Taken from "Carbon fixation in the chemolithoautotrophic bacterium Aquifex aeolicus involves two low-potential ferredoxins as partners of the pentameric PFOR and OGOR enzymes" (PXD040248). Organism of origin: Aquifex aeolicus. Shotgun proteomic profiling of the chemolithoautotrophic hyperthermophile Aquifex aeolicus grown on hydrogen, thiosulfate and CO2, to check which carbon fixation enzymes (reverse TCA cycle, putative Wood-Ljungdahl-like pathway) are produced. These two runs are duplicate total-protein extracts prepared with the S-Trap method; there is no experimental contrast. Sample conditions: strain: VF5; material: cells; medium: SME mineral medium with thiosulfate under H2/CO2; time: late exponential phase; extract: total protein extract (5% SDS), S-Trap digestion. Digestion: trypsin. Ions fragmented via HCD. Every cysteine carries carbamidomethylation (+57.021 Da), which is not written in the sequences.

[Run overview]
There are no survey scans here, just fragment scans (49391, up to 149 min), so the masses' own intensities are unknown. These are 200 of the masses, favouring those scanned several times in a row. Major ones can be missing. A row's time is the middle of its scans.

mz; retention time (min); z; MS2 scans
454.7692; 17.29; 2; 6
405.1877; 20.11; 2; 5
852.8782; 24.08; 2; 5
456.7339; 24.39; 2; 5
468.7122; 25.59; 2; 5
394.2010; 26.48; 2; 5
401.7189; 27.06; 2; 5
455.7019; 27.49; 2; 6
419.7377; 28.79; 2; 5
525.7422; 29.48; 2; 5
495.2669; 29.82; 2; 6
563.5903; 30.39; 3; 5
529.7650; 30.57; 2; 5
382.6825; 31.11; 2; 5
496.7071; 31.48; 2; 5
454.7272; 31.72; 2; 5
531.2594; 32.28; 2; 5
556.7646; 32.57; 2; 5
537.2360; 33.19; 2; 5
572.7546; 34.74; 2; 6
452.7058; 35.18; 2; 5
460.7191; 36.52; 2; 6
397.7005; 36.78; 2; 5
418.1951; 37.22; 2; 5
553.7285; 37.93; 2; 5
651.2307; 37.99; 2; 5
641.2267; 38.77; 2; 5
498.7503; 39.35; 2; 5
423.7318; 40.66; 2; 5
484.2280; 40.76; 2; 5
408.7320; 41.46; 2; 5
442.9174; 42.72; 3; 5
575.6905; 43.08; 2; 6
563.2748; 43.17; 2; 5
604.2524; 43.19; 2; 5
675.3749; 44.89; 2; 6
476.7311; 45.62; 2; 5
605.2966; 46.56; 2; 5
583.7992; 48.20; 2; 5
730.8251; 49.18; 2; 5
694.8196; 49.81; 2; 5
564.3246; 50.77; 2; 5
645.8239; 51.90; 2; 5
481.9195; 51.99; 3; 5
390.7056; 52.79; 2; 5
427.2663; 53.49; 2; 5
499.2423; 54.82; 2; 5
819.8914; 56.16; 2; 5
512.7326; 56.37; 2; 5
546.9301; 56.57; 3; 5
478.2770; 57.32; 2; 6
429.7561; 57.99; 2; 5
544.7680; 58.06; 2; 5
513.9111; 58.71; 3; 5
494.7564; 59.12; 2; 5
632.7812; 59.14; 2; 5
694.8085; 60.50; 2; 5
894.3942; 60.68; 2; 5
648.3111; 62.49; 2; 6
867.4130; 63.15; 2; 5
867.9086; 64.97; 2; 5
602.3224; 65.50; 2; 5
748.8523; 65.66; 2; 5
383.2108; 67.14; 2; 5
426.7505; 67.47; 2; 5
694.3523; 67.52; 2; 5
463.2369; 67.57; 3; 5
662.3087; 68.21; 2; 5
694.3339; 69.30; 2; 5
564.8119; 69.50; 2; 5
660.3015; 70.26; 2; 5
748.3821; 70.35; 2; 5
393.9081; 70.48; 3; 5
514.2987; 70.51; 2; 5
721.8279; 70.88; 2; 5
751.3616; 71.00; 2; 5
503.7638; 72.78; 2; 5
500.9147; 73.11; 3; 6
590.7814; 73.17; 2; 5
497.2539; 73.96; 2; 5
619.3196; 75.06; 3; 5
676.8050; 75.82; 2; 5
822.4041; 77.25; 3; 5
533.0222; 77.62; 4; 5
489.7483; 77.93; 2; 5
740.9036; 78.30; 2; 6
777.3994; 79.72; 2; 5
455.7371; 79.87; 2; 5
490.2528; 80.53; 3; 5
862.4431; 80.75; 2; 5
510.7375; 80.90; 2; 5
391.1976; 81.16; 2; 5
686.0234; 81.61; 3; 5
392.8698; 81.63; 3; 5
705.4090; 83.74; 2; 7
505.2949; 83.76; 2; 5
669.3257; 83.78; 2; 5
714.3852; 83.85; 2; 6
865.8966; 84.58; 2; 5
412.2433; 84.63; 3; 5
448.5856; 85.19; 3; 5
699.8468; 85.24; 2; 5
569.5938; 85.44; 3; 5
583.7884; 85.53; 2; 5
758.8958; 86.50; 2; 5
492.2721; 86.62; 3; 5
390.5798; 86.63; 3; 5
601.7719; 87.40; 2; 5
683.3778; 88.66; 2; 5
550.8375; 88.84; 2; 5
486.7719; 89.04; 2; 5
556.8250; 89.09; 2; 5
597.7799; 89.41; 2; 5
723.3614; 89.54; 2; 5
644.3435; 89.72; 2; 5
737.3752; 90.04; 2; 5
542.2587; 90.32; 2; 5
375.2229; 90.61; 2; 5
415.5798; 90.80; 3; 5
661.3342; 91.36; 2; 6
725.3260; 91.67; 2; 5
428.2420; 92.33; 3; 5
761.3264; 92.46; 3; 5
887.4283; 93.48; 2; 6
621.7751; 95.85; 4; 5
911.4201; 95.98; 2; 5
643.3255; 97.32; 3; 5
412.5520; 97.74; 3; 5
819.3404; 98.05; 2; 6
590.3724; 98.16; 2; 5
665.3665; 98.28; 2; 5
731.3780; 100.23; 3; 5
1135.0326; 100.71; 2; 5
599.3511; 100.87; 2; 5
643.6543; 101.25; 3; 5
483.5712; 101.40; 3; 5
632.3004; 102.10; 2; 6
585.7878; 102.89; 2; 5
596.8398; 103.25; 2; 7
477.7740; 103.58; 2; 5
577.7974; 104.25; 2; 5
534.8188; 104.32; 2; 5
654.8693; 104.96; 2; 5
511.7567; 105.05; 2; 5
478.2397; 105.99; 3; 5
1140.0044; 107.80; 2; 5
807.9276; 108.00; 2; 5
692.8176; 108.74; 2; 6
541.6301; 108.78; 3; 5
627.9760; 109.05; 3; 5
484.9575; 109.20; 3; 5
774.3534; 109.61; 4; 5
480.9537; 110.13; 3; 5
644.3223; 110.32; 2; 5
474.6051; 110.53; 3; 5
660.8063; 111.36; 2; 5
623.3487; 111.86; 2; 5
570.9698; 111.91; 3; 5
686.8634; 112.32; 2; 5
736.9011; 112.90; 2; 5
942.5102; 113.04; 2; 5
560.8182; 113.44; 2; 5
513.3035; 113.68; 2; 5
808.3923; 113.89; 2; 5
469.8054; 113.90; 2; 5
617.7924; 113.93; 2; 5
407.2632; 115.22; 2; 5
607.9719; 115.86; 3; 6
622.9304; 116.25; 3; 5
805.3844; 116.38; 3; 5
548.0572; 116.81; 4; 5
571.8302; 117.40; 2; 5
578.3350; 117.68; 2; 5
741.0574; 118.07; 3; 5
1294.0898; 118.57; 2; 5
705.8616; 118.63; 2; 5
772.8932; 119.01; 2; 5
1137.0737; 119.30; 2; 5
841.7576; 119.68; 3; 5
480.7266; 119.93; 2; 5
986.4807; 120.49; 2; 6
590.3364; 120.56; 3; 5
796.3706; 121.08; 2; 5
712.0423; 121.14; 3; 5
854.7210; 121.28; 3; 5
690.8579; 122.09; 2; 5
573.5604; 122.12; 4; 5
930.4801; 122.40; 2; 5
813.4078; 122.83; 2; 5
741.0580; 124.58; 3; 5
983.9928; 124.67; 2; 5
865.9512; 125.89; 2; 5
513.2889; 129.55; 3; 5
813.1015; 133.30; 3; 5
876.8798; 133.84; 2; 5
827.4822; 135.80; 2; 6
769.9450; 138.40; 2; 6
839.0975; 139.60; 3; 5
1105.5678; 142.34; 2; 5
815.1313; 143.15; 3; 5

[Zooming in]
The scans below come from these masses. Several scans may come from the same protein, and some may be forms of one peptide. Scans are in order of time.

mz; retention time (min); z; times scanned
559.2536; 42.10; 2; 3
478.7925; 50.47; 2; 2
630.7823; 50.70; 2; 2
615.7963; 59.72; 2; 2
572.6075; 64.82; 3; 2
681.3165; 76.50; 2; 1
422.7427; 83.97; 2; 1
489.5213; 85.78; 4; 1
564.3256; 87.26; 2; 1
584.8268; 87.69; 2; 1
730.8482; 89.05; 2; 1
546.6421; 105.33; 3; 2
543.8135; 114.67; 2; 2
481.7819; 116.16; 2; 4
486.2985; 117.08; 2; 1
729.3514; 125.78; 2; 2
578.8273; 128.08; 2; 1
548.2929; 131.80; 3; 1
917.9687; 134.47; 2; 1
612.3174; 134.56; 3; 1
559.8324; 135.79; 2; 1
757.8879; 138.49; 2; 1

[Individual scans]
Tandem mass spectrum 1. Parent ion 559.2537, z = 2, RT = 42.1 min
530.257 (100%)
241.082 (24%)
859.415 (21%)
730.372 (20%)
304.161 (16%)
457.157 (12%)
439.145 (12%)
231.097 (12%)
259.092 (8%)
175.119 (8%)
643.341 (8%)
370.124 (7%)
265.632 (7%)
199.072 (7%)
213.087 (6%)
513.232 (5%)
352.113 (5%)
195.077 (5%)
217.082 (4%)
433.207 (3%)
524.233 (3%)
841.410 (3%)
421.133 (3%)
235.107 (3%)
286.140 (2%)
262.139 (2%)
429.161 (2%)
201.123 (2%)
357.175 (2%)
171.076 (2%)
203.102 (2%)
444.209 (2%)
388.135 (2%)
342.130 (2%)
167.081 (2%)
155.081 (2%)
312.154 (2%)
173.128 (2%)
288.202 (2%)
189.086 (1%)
Best candidate: EEESIPEER (confident, 99%)
Assignments: 175.12 = y1+ +R | 304.16 = y2+ +E | 433.21 = y3+ +E | 530.26 = y4+ +P | 265.63 = y4++ | 643.34 = y5+ +I | 730.37 = y6+ +S | 859.42 = y7+ +E | 259.09 = b2+ +EE | 388.14 = b3+ +E | 513.23 = y4-NH3+ | 357.18 = y6-NH3++ | 841.41 = y7-H2O+ | 241.08 = b2-H2O+ | 370.12 = b3-H2O+ | 457.16 = b4-H2O+ | 231.10 = a2+ | 173.13 = int. SI-CO | 189.09 = int. ES-CO | 199.07 = int. ES-H2O | 201.12 = int. SI | 217.08 = int. ES

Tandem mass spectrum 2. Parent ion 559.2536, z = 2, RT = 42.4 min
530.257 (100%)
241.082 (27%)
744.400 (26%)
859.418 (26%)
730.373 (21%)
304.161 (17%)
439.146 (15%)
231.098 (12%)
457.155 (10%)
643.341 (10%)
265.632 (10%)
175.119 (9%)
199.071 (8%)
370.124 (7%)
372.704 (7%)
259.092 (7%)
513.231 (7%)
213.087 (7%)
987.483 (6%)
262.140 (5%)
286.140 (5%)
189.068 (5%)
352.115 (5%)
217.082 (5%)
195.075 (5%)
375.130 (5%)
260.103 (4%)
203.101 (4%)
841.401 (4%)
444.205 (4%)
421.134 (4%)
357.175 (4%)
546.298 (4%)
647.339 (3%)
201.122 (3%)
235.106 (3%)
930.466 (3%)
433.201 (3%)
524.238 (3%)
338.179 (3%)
The same precursor as scan 1 and at about the same time. The peaks in common include scan 1's y1+, y2+, y3+, y4+, y4++, y5+, y6+ and y7+.
Best candidate: EEESIPEER (confident, 99%)
Assignments: 175.12 = y1+ +R | 304.16 = y2+ +E | 433.20 = y3+ +E | 530.26 = y4+ +P | 265.63 = y4++ | 643.34 = y5+ +I | 730.37 = y6+ +S | 859.42 = y7+ +E | 259.09 = b2+ +EE | 513.23 = y4-NH3+ | 357.18 = y6-NH3++ | 841.40 = y7-H2O+ | 241.08 = b2-H2O+ | 370.12 = b3-H2O+ | 457.16 = b4-H2O+ | 231.10 = a2+ | 199.07 = int. ES-H2O | 201.12 = int. SI | 217.08 = int. ES

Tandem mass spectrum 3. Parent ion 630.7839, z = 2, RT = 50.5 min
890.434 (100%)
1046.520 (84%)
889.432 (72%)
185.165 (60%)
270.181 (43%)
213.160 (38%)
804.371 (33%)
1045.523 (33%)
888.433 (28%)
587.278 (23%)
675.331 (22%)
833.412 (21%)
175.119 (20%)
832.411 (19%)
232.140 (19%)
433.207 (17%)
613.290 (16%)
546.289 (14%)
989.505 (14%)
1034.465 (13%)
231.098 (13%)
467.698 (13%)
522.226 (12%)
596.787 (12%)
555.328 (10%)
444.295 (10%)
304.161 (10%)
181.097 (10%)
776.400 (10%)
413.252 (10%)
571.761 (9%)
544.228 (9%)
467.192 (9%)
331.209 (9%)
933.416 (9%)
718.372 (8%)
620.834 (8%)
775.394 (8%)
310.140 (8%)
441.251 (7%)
Best candidate: EPTEEEIEER (confident, 99%)
Assignments: 175.12 = y1+ +R | 304.16 = y2+ +E | 433.21 = y3+ +E | 546.29 = y4+ +I | 675.33 = y5+ +E | 804.37 = y6+ +E | 933.42 = y7+ +E | 1034.47 = y8+ +T | 310.14 = b3-H2O+

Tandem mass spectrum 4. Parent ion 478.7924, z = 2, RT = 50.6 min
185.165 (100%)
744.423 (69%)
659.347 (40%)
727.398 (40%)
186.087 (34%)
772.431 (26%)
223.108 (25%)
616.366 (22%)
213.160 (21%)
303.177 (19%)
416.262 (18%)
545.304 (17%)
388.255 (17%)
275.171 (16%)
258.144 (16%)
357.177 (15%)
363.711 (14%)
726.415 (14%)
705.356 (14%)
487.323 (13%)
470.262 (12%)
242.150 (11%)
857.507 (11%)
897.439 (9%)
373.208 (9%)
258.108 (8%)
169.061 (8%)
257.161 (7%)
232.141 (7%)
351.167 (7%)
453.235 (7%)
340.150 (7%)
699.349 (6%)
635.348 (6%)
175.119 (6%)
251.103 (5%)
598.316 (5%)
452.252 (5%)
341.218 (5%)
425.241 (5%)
Best candidate: VIQEVIQK (confident, 99%)
Assignments: 275.17 = y2+ +QK | 388.26 = y3+ +I | 487.32 = y4+ +V | 616.37 = y5+ +E | 744.42 = y6+ +Q | 857.51 = y7+ +I | 213.16 = b2+ +VI | 341.22 = b3+ +Q | 470.26 = b4+ +E | 257.16 = y2-H2O+ | 258.14 = y2-NH3+ | 726.42 = y6-H2O+ | 727.40 = y6-NH3+ | 363.71 = y6-H2O++ | 452.25 = b4-H2O+ | 453.24 = b4-NH3+ | 185.17 = a2+ | 242.15 = int. IQ | 258.11 = int. QE | 357.18 = int. QEV

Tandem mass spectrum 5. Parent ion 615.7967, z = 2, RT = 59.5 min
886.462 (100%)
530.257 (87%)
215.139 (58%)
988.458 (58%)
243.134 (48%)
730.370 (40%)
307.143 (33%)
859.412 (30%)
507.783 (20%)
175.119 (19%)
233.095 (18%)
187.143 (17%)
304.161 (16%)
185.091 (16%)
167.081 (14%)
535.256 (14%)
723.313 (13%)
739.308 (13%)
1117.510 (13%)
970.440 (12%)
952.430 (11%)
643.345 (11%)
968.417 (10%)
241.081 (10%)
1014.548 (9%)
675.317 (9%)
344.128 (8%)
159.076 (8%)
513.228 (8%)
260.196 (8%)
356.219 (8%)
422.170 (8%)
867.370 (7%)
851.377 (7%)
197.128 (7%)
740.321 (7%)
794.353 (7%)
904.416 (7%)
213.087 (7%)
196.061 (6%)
Relative to scan 1, this peptide measures about 113.09 Da heavier. Shared peaks include that scan's y1+, y2+, y4+, y5+, y6+ and y7+.
Best candidate: LEEESIPEER (confident, 99%)
Assignments: 175.12 = y1+ +R | 304.16 = y2+ +E | 530.26 = y4+ +PE | 643.35 = y5+ +I | 730.37 = y6+ +S | 859.41 = y7+ +E | 988.46 = y8+ +E | 1117.51 = y9+ +E | 243.13 = b2+ +LE | 513.23 = y4-NH3+ | 970.44 = y8-H2O+ | 215.14 = a2+

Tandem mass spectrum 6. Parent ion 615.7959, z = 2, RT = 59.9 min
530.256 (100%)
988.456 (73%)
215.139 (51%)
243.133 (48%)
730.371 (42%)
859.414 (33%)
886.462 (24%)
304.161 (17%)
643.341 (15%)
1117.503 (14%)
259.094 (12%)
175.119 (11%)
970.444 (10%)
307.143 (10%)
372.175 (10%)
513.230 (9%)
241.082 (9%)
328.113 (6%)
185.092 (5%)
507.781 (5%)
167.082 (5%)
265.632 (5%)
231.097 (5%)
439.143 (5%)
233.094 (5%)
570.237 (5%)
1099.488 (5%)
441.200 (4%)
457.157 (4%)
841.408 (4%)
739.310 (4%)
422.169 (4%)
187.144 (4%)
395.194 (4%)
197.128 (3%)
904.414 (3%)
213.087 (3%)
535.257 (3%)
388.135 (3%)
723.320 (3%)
Same precursor as scan 5 and at about the same time. Recurring here: that scan's y1+, y2+, y4+, y5+, y6+, y7+, y8+ and y9+.
Best candidate: LEEESIPEER (confident, 99%)
Assignments: 175.12 = y1+ +R | 304.16 = y2+ +E | 530.26 = y4+ +PE | 643.34 = y5+ +I | 730.37 = y6+ +S | 859.41 = y7+ +E | 988.46 = y8+ +E | 1117.50 = y9+ +E | 243.13 = b2+ +LE | 372.18 = b3+ +E | 513.23 = y4-NH3+ | 841.41 = y7-H2O+ | 970.44 = y8-H2O+ | 1099.49 = y9-H2O+ | 570.24 = b5-H2O+ | 215.14 = a2+ | 231.10 = int. EE-CO | 241.08 = int. EE-H2O | 259.09 = int. EE | 388.14 = int. EEE

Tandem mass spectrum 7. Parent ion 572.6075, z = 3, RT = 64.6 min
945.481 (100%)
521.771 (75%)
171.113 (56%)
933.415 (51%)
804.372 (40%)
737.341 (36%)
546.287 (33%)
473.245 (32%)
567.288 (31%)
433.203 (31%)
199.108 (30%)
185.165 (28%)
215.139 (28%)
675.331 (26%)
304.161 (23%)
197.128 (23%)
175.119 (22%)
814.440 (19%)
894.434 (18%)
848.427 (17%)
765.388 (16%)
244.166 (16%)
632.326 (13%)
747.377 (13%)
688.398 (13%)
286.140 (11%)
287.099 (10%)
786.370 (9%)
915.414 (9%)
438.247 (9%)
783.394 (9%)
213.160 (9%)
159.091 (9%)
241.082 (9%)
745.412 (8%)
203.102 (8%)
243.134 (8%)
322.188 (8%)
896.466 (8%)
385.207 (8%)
Against scan 3, this peptide measures about 455.25 Da heavier. The peaks in common include scan 3's y1+, y2+, y3+, y4+, y5+, y6+ and y7+.
Best candidate: ELGREPTEEEIEER (confident, 99%)
Assignments: 175.12 = y1+ +R | 304.16 = y2+ +E | 433.20 = y3+ +E | 546.29 = y4+ +I | 675.33 = y5+ +E | 804.37 = y6+ +E | 933.42 = y7+ +E | 737.34 = y12++ | 243.13 = b2+ +EL | 783.39 = b7+ | 438.25 = b4-H2O+ | 567.29 = b5-H2O+ | 765.39 = b7-H2O+ | 894.43 = b8-H2O+ | 215.14 = a2+ | 171.11 = int. LG | 199.11 = int. PT

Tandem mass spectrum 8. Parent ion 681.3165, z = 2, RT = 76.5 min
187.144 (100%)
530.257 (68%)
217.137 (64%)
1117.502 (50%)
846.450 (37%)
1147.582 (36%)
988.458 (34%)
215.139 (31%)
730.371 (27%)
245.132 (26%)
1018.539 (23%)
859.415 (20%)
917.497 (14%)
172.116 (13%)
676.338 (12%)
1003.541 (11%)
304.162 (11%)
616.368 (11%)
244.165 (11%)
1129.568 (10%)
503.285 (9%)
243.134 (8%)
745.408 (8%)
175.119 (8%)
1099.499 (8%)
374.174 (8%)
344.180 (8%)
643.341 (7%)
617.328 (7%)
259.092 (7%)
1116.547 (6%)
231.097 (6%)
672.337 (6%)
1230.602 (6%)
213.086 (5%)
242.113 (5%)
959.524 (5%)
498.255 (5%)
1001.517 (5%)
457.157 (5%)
Against scan 5, the neutral mass is about 131.04 Da heavier. Recurring here: that scan's y1+, y2+, y4+, y5+, y6+, y7+, y8+ and y9+. Shifted by that mass: scan 5's b2+ to 374.17 (b3+ here).
Best candidate: MLEEESIPEER (confident, 99%)
Assignments: 175.12 = y1+ +R | 304.16 = y2+ +E | 530.26 = y4+ +PE | 643.34 = y5+ +I | 730.37 = y6+ +S | 859.42 = y7+ +E | 988.46 = y8+ +E | 1117.50 = y9+ +E | 245.13 = b2+ +ML | 374.17 = b3+ +E | 1099.50 = y9-H2O+ | 217.14 = a2+ | 215.14 = int. LE-CO | 231.10 = int. EE-CO | 243.13 = int. LE | 259.09 = int. EE

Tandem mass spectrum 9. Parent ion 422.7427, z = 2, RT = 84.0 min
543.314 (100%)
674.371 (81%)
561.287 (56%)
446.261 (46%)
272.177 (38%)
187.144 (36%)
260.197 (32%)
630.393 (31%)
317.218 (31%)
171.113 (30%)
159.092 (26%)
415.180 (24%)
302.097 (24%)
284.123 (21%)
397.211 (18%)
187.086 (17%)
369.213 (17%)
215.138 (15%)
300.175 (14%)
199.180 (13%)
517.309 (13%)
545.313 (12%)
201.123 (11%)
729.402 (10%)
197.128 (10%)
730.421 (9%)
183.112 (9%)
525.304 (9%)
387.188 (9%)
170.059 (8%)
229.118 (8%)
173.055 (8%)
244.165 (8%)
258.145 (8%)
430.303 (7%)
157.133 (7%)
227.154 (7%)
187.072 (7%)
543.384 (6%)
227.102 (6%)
Best candidate: DGEILGLK (confident, 99%)
Assignments: 260.20 = y2+ +LK | 317.22 = y3+ +G | 430.30 = y4+ +L | 543.38 = y5+ +I | 173.06 = b2+ +DG | 302.10 = b3+ +E | 415.18 = b4+ +I | 387.19 = a4+

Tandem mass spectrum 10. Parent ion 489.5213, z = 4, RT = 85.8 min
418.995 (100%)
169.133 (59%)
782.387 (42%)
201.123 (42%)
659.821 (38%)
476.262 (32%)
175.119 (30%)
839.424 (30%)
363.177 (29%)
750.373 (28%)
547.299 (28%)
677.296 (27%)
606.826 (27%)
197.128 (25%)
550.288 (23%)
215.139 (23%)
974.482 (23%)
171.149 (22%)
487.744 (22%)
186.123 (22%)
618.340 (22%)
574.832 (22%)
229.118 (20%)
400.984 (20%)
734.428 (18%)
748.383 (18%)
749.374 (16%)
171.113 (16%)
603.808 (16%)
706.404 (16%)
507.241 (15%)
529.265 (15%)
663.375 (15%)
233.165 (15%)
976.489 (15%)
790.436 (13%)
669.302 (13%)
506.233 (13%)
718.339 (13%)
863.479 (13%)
Best candidate: no reliable match

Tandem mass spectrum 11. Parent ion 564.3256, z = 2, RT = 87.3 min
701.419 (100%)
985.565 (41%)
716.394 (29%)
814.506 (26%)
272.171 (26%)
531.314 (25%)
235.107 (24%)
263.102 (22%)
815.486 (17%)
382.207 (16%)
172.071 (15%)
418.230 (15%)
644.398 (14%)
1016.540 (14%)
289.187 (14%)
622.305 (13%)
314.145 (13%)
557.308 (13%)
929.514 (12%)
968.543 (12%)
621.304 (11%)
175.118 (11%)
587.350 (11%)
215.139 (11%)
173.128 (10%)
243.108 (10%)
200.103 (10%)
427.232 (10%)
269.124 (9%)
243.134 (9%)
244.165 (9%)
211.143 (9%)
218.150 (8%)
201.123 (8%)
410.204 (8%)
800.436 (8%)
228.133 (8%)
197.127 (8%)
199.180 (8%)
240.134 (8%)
Best candidate: AAGNLGLLEAAK (confident, 99%)
Assignments: 218.15 = y2+ +AK | 289.19 = y3+ +A | 418.23 = y4+ +E | 531.31 = y5+ +L | 644.40 = y6+ +L | 701.42 = y7+ +G | 814.51 = y8+ +L | 985.57 = y10+ +GN | 200.10 = b3+ +AAG | 314.15 = b4+ +N | 427.23 = b5+ +L | 201.12 = y2-NH3+ | 968.54 = y10-NH3+ | 410.20 = b5-NH3+ | 172.07 = int. GN | 215.14 = int. LE-CO | 228.13 = int. NL | 243.11 = int. AGN | 243.13 = int. LE

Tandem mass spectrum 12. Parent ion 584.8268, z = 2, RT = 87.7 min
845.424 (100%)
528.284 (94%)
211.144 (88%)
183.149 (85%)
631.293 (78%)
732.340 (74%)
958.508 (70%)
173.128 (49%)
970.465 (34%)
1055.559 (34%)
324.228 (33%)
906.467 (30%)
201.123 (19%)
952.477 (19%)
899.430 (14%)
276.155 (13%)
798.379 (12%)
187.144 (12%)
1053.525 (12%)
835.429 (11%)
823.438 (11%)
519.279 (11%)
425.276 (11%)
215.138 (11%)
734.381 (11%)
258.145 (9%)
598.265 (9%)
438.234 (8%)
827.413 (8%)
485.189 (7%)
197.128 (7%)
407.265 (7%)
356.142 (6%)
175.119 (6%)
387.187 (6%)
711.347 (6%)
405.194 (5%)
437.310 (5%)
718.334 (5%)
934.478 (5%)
Best candidate: IPLLTPEEEK (confident, 99%)
Assignments: 276.16 = y2+ +EK | 405.19 = y3+ +E | 631.29 = y5+ +PE | 732.34 = y6+ +T | 845.42 = y7+ +L | 958.51 = y8+ +L | 1055.56 = y9+ +P | 528.28 = y9++ | 211.14 = b2+ +IP | 324.23 = b3+ +L | 437.31 = b4+ +L | 258.15 = y2-H2O+ | 387.19 = y3-H2O+ | 827.41 = y7-H2O+ | 519.28 = y9-H2O++ | 183.15 = a2+ | 187.14 = int. LT-CO | 197.13 = int. LT-H2O | 215.14 = int. LT | 356.14 = int. PEE | 425.28 = int. PLLT | 485.19 = int. PEEE
Probably mixed in: TVATSIEM[+15.9949]FR (2+, m/z 585.79): 175.12 = y1+ | 201.12 = b2+ | 598.27 = y4+ | 711.35 = y5+ | 798.38 = y6+ | 899.43 = y7+ | 970.47 = y8+

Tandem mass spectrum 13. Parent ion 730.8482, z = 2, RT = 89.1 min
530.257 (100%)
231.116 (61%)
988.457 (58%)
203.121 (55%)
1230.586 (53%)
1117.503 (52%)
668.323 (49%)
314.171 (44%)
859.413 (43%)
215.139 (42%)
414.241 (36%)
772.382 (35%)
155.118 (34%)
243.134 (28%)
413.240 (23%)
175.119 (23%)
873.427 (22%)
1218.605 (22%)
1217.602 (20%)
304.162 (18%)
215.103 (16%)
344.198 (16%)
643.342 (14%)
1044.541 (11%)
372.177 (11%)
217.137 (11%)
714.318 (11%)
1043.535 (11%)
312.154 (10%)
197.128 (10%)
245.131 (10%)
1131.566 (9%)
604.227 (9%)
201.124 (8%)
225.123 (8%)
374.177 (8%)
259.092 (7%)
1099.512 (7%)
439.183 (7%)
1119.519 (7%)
Against scan 8, the neutral mass is about 99.06 Da heavier. Recurring here: scan 8's y1+, y2+, y4+, y5+, y7+, y8+ and y9+. Moved by the same mass: that scan's b2+ to 344.20 (b3+ here).
Best candidate: VMLEEESIPEER (confident, 98%)
Assignments: 175.12 = y1+ +R | 304.16 = y2+ +E | 530.26 = y4+ +PE | 643.34 = y5+ +I | 859.41 = y7+ +ES | 988.46 = y8+ +E | 1117.50 = y9+ +E | 1230.59 = y10+ +L | 231.12 = b2+ +VM | 344.20 = b3+ +L | 203.12 = a2+ | 201.12 = int. SI | 215.14 = int. LE-CO | 217.14 = int. ML-CO | 225.12 = int. LE-H2O | 243.13 = int. LE | 245.13 = int. ML | 259.09 = int. EE | 372.18 = int. LEE | 374.18 = int. MLE

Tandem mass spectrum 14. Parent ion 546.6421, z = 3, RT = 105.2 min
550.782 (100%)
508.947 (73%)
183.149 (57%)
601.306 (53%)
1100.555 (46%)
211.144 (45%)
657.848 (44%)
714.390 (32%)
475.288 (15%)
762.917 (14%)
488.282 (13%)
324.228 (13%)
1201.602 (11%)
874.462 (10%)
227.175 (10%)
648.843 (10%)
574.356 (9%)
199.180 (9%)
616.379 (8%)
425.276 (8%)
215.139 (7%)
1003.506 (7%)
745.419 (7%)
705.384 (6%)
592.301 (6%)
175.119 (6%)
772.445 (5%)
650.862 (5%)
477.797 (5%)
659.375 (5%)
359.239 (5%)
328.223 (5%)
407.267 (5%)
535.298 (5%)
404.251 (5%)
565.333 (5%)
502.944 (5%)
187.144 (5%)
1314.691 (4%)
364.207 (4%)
Against scan 12, the neutral mass is about 469.27 Da heavier. Recurring here: scan 12's b2+ and b3+. Shifted by that mass: scan 12's y2+ to 745.42 (y6+ here), y3+ to 874.46 (y7+ here), y5+ to 1100.56 (y9+ here), y6+ to 1201.60 (y10+ here), y7+ to 1314.69 (y11+ here).
Best candidate: IPLLTPEEEKELAR (confident, 99%)
Assignments: 175.12 = y1+ +R | 359.24 = y3+ +LA | 488.28 = y4+ +E | 616.38 = y5+ +K | 745.42 = y6+ +E | 874.46 = y7+ +E | 1003.51 = y8+ +E | 1100.56 = y9+ +P | 550.78 = y9++ | 1201.60 = y10+ +T | 601.31 = y10++ | 1314.69 = y11+ +L | 657.85 = y11++ | 714.39 = y12++ +L | 762.92 = y13++ +P | 508.95 = y13+++ | 211.14 = b2+ +IP | 324.23 = b3+ +L | 364.21 = y6-H2O++ | 592.30 = y10-H2O++ | 648.84 = y11-H2O++ | 705.38 = y12-H2O++ | 183.15 = a2+ | 187.14 = int. LT-CO | 199.18 = int. LL-CO | 215.14 = int. LT | 227.18 = int. LL | 328.22 = int. LLT | 425.28 = int. PLLT

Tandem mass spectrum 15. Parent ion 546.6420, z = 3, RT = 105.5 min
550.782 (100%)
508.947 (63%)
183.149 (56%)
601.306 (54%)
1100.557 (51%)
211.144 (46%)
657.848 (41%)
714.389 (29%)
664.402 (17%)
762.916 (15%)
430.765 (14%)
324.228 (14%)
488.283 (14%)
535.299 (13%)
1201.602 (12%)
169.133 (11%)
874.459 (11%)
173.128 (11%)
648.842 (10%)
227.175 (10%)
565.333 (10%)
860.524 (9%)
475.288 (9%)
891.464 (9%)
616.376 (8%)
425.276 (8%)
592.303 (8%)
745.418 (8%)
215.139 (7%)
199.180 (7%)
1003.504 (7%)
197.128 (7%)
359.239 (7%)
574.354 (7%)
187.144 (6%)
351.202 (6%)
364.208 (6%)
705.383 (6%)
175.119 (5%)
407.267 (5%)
Same precursor as scan 14 and at about the same time. The peaks in common include scan 14's y9+, y9++, y10+, y10++, y11++, y12++, y13++ and y13+++.
Best candidate: IPLLTPEEEKELAR (confident, 99%)
Assignments: 175.12 = y1+ +R | 359.24 = y3+ +LA | 488.28 = y4+ +E | 616.38 = y5+ +K | 745.42 = y6+ +E | 874.46 = y7+ +E | 1003.50 = y8+ +E | 1100.56 = y9+ +P | 550.78 = y9++ | 1201.60 = y10+ +T | 601.31 = y10++ | 657.85 = y11++ +L | 714.39 = y12++ +L | 762.92 = y13++ +P | 508.95 = y13+++ | 211.14 = b2+ +IP | 324.23 = b3+ +L | 364.21 = y6-H2O++ | 592.30 = y10-H2O++ | 648.84 = y11-H2O++ | 705.38 = y12-H2O++ | 183.15 = a2+ | 187.14 = int. LT-CO | 197.13 = int. LT-H2O | 199.18 = int. LL-CO | 215.14 = int. LT | 227.18 = int. LL | 425.28 = int. PLLT

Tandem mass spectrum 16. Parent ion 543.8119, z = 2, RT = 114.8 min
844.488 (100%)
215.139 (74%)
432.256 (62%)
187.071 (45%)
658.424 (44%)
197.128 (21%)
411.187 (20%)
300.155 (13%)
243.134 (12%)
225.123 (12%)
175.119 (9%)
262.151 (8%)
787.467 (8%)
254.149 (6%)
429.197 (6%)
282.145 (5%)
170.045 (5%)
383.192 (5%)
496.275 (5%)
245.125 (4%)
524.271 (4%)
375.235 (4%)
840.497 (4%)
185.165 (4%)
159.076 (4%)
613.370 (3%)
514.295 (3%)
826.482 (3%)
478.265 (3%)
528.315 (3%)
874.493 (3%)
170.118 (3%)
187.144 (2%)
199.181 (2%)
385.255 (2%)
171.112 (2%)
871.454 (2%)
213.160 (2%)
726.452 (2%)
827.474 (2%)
Best candidate: EIGEILGLSR (confident, 99%)
Assignments: 175.12 = y1+ +R | 262.15 = y2+ +S | 375.24 = y3+ +L | 432.26 = y4+ +G | 658.42 = y6+ +IL | 787.47 = y7+ +E | 844.49 = y8+ +G | 243.13 = b2+ +EI | 300.16 = b3+ +G | 429.20 = b4+ +E | 245.13 = y2-NH3+ | 528.32 = y5-NH3+ | 826.48 = y8-H2O+ | 225.12 = b2-H2O+ | 282.15 = b3-H2O+ | 411.19 = b4-H2O+ | 524.27 = b5-H2O+ | 215.14 = a2+ | 159.08 = int. GE-CO | 171.11 = int. IG | 187.07 = int. GE

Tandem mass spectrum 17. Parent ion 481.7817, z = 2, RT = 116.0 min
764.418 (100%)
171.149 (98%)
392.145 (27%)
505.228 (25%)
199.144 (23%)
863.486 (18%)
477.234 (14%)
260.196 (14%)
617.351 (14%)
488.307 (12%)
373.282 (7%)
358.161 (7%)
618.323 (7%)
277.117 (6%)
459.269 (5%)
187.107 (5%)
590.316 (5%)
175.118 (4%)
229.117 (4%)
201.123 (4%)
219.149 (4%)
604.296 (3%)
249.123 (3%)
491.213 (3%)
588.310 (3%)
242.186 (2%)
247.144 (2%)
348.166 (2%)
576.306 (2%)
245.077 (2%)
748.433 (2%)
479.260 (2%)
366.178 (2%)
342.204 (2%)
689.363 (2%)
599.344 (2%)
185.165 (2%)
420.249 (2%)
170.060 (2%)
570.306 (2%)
Best candidate: VVEDFILK (fairly confident, 90%)
Assignments: 260.20 = y2+ +LK | 373.28 = y3+ +I | 764.42 = y6+ +EDF | 863.49 = y7+ +V | 199.14 = b2+ +VV | 242.19 = y2-H2O+ | 171.15 = a2+ | 201.12 = int. VE-CO | 229.12 = int. VE | 245.08 = int. ED | 392.15 = int. EDF | 491.21 = int. VEDF | 505.23 = int. EDFI

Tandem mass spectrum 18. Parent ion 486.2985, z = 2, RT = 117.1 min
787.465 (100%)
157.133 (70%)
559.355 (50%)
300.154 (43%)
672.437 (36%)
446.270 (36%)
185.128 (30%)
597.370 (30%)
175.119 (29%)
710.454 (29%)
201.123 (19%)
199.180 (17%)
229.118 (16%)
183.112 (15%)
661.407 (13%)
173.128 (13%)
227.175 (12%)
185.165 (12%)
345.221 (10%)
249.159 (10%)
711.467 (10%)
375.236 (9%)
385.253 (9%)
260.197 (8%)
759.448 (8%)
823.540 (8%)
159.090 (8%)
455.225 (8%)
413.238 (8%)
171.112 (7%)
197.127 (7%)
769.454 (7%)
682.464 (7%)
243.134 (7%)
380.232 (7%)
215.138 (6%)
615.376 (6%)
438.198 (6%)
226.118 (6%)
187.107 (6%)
Best candidate: ALDLLTGIR (confident, 99%)
Assignments: 175.12 = y1+ +R | 345.22 = y3+ +GI | 446.27 = y4+ +T | 559.36 = y5+ +L | 672.44 = y6+ +L | 787.47 = y7+ +D | 185.13 = b2+ +AL | 300.15 = b3+ +D | 413.24 = b4+ +L | 769.45 = y7-H2O+ | 157.13 = a2+ | 171.11 = int. GI | 197.13 = int. LT-H2O | 199.18 = int. LL-CO | 201.12 = int. LD-CO | 215.14 = int. LT | 227.18 = int. LL | 229.12 = int. LD

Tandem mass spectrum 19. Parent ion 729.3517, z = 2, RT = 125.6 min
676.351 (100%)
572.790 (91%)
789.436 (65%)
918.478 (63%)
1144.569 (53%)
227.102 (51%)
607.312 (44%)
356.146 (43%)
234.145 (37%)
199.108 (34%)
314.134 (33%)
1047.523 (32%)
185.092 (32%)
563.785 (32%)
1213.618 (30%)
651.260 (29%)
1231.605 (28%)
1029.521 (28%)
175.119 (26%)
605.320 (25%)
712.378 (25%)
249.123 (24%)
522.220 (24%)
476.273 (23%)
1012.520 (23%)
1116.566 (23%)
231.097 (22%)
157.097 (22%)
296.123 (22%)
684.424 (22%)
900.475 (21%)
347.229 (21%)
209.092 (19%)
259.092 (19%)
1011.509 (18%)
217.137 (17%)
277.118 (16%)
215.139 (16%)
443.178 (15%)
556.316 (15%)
Best candidate: EPSPEEIAEELSK (confident, 99%)
Assignments: 234.15 = y2+ +SK | 347.23 = y3+ +L | 476.27 = y4+ +E | 605.32 = y5+ +E | 676.35 = y6+ +A | 789.44 = y7+ +I | 918.48 = y8+ +E | 1047.52 = y9+ +E | 1144.57 = y10+ +P | 572.79 = y10++ | 1231.61 = y11+ +S | 227.10 = b2+ +EP | 314.13 = b3+ +S | 900.48 = y8-H2O+ | 563.79 = y10-H2O++ | 209.09 = b2-H2O+ | 296.12 = b3-H2O+ | 522.22 = b5-H2O+ | 651.26 = b6-H2O+ | 199.11 = a2+ | 157.10 = int. PS-CO | 185.09 = int. PS | 231.10 = int. EE-CO | 259.09 = int. EE | 356.15 = int. PEE | 443.18 = int. SPEE

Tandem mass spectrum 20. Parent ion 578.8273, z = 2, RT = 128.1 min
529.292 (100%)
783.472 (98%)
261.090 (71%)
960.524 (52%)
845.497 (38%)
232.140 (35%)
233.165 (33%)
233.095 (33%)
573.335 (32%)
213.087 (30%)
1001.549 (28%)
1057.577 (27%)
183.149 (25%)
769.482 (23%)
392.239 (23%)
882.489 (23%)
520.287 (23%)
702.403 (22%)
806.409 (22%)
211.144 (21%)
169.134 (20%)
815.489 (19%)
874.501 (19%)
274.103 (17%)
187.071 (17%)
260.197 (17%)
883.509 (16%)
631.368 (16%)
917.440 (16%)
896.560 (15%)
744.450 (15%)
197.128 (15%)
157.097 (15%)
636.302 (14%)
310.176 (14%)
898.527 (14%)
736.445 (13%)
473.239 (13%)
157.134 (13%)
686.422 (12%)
Best candidate: VPDTLEELLK (confident, 99%)
Assignments: 260.20 = y2+ +LK | 631.37 = y5+ +EEL | 744.45 = y6+ +L | 845.50 = y7+ +T | 960.52 = y8+ +D | 1057.58 = y9+ +P | 529.29 = y9++ | 197.13 = b2+ +VP | 520.29 = y9-H2O++ | 169.13 = a2+

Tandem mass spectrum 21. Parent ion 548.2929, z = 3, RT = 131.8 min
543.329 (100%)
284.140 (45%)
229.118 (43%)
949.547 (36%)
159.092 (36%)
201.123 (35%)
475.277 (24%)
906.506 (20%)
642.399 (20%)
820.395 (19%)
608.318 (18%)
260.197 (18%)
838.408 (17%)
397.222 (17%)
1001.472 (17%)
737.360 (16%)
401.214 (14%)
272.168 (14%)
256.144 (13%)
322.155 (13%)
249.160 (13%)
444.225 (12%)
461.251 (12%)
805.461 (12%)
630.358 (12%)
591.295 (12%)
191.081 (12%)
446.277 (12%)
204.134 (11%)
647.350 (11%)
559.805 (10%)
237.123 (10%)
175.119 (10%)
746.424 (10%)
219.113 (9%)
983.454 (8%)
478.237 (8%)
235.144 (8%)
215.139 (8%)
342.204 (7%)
Best candidate: KGFQFETYVPWIK (confident, 99%)
Assignments: 260.20 = y2+ +IK | 446.28 = y3+ +W | 543.33 = y4+ +P | 272.17 = y4++ | 642.40 = y5+ +V | 805.46 = y6+ +Y | 906.51 = y7+ +T | 461.25 = b4+ | 608.32 = b5+ +F | 737.36 = b6+ +E | 838.41 = b7+ +T | 1001.47 = b8+ +Y | 444.23 = b4-NH3+ | 591.30 = b5-NH3+ | 820.40 = b7-H2O+ | 983.45 = b8-H2O+ | 256.14 = int. PW-CO | 284.14 = int. PW | 397.22 = int. PWI | 159.09 = immonium W

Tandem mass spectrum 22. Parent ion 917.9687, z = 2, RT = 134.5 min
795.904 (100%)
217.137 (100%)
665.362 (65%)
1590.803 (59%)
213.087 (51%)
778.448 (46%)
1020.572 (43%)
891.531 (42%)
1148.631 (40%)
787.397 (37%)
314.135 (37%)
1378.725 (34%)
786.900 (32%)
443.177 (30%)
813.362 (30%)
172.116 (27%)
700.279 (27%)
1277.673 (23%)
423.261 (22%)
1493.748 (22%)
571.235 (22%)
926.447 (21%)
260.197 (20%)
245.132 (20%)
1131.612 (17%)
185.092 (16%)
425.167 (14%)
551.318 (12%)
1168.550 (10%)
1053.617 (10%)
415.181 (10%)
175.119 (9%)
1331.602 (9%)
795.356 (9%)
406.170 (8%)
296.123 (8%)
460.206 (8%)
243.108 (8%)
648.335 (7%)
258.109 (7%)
Best candidate: MIPDTEQELINQYLK (confident, 99%)
Assignments: 260.20 = y2+ +LK | 423.26 = y3+ +Y | 551.32 = y4+ +Q | 665.36 = y5+ +N | 778.45 = y6+ +I | 891.53 = y7+ +L | 1020.57 = y8+ +E | 1148.63 = y9+ +Q | 1277.67 = y10+ +E | 1378.73 = y11+ +T | 1493.75 = y12+ +D | 1590.80 = y13+ +P | 795.90 = y13++ | 245.13 = b2+ +MI | 648.34 = y5-NH3+ | 1131.61 = y9-NH3+ | 786.90 = y13-H2O++ | 787.40 = y13-NH3++ | 217.14 = a2+ | 185.09 = int. PD-CO | 213.09 = int. PD | 243.11 = int. NQ | 258.11 = int. EQ | 296.12 = int. PDT-H2O | 314.14 = int. PDT | 406.17 = int. NQY | 443.18 = int. PDTE | 571.24 = int. PDTEQ | 700.28 = int. PDTEQE

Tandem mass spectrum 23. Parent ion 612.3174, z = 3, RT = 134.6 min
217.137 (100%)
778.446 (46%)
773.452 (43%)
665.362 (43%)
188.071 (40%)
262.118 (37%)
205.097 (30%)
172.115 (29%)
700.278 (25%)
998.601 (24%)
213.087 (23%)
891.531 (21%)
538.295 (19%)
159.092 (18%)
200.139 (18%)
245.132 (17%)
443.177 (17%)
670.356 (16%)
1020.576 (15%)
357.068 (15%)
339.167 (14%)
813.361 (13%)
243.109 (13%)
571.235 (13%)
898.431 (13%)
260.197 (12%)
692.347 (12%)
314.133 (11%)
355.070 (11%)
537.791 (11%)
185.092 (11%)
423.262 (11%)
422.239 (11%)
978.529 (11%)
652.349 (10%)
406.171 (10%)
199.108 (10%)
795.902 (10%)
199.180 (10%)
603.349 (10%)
The same neutral mass as scan 22, at another charge and at about the same time. Recurring here: that scan's b2+, y2+, y3+, y5+, y6+, y7+, y8+ and y13++.
Best candidate: MIPDTEQELINQYLK (fairly confident, 90%)
Assignments: 260.20 = y2+ +LK | 423.26 = y3+ +Y | 665.36 = y5+ +NQ | 778.45 = y6+ +I | 891.53 = y7+ +L | 1020.58 = y8+ +E | 795.90 = y13++ | 245.13 = b2+ +MI | 217.14 = a2+ | 314.13 = int. PDT | 406.17 = int. NQY | 443.18 = int. PDTE | 571.24 = int. PDTEQ | 700.28 = int. PDTEQE

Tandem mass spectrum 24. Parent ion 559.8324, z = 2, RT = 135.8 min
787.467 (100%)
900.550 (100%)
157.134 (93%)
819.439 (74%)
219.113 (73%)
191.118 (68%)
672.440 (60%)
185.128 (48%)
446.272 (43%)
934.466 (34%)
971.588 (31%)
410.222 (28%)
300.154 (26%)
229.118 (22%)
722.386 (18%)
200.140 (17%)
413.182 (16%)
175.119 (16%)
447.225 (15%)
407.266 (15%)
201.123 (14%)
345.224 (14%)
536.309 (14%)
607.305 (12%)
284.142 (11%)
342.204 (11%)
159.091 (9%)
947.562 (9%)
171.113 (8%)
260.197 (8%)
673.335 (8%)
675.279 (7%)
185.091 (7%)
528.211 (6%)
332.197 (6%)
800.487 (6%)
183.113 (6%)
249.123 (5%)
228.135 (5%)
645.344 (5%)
Relative to scan 18, this peptide measures about 147.07 Da heavier. Shared peaks include scan 18's y1+, y3+, y4+, y6+ and y7+. Shifted by that mass: that scan's b2+ to 332.20 (b3+ here), b3+ to 447.23 (b4+ here).
Best candidate: FALDLLTGIR (confident, 99%)
Assignments: 175.12 = y1+ +R | 345.22 = y3+ +GI | 446.27 = y4+ +T | 672.44 = y6+ +LL | 787.47 = y7+ +D | 900.55 = y8+ +L | 971.59 = y9+ +A | 219.11 = b2+ +FA | 332.20 = b3+ +L | 447.23 = b4+ +D | 191.12 = a2+ | 171.11 = int. GI | 201.12 = int. LD-CO | 229.12 = int. LD | 342.20 = int. LDL
Probably mixed in: ALDPWEFLK (2+, m/z 559.80): 185.13 = b2+ | 260.20 = y2+ | 300.15 = b3+ | 407.27 = y3+ | 536.31 = y4+ | 722.39 = y5+ | 819.44 = y6+ | 934.47 = y7+

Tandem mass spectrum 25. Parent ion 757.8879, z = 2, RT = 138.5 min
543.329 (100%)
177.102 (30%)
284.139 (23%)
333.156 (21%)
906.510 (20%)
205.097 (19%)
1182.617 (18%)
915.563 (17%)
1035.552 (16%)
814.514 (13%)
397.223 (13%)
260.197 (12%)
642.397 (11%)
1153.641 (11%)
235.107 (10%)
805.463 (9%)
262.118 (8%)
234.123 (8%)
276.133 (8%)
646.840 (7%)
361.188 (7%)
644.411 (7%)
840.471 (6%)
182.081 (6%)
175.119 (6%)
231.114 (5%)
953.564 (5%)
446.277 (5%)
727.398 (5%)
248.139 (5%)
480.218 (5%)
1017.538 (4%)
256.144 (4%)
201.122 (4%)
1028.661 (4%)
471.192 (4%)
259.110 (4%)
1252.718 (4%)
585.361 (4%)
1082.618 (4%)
Relative to scan 21, the neutral mass is about 128.10 Da lighter. The peaks in common include that scan's y2+, y3+, y4+, y5+, y6+ and y7+. Moved by the same mass: scan 21's b4+ to 333.16 (b3+ here).
Best candidate: GFQFETYVPWIK (confident, 99%)
Assignments: 260.20 = y2+ +IK | 446.28 = y3+ +W | 543.33 = y4+ +P | 642.40 = y5+ +V | 805.46 = y6+ +Y | 906.51 = y7+ +T | 1035.55 = y8+ +E | 1182.62 = y9+ +F | 205.10 = b2+ +GF | 333.16 = b3+ +Q | 1017.54 = y8-H2O+ | 646.84 = y10-H2O++ | 177.10 = a2+ | 248.14 = int. FQ-CO | 256.14 = int. PW-CO | 276.13 = int. FQ | 284.14 = int. PW | 397.22 = int. PWI

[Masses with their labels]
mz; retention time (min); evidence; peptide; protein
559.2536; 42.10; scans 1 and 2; EEESIPEER; nuoM1
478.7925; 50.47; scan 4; VIQEVIQK; rpoS
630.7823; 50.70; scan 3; EPTEEEIEER; rpoS
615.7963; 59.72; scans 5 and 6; LEEESIPEER; nuoM1
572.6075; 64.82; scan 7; ELGREPTEEEIEER; rpoS
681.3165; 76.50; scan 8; MLEEESIPEER; nuoM1
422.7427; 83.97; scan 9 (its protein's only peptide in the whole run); DGEILGLK; aq_1483 (rests on one peptide)
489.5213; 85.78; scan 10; unknown; -
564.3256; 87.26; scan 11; AAGNLGLLEAAK; rpoS
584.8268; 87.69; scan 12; IPLLTPEEEK; rpoS
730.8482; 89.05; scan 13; VMLEEESIPEER; nuoM1
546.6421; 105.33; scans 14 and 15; IPLLTPEEEKELAR; rpoS
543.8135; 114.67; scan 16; EIGEILGLSR; rpoS
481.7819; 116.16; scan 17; VVEDFILK; aq_2085
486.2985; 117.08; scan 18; ALDLLTGIR; aq_2085
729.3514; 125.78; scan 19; EPSPEEIAEELSK; rpoS
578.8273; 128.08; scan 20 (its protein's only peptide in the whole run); VPDTLEELLK; mutY1 (rests on one peptide)
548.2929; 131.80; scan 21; KGFQFETYVPWIK; nuoM1
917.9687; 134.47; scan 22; MIPDTEQELINQYLK; rpoS
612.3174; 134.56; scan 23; MIPDTEQELINQYLK; rpoS
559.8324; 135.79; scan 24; FALDLLTGIR; aq_2085
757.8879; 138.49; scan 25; GFQFETYVPWIK; nuoM1

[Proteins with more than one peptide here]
- Scans 1, 2, 5, 6, 8, 13, 21 and 25: 6 peptides of NADH dehydrogenase I chain M (nuoM1, O67341). These scans cover residues 55-67 and 431-442 of its 491 residues.
- Scans 3, 4, 7, 11, 12, 14, 15, 16, 19, 22 and 23: 9 peptides of RNA polymerase sigma factor RpoS (rpoS, O67437). These scans cover residues 1-15, 20-33, 73-84, 144-156, 166-179, 233-240 and 273-282 of its 310 residues.
- Scans 17, 18 and 24: 3 peptides of Uncharacterized protein aq_2085 (aq_2085, O67858). These scans cover residues 23-32 and 57-64 of its 167 residues.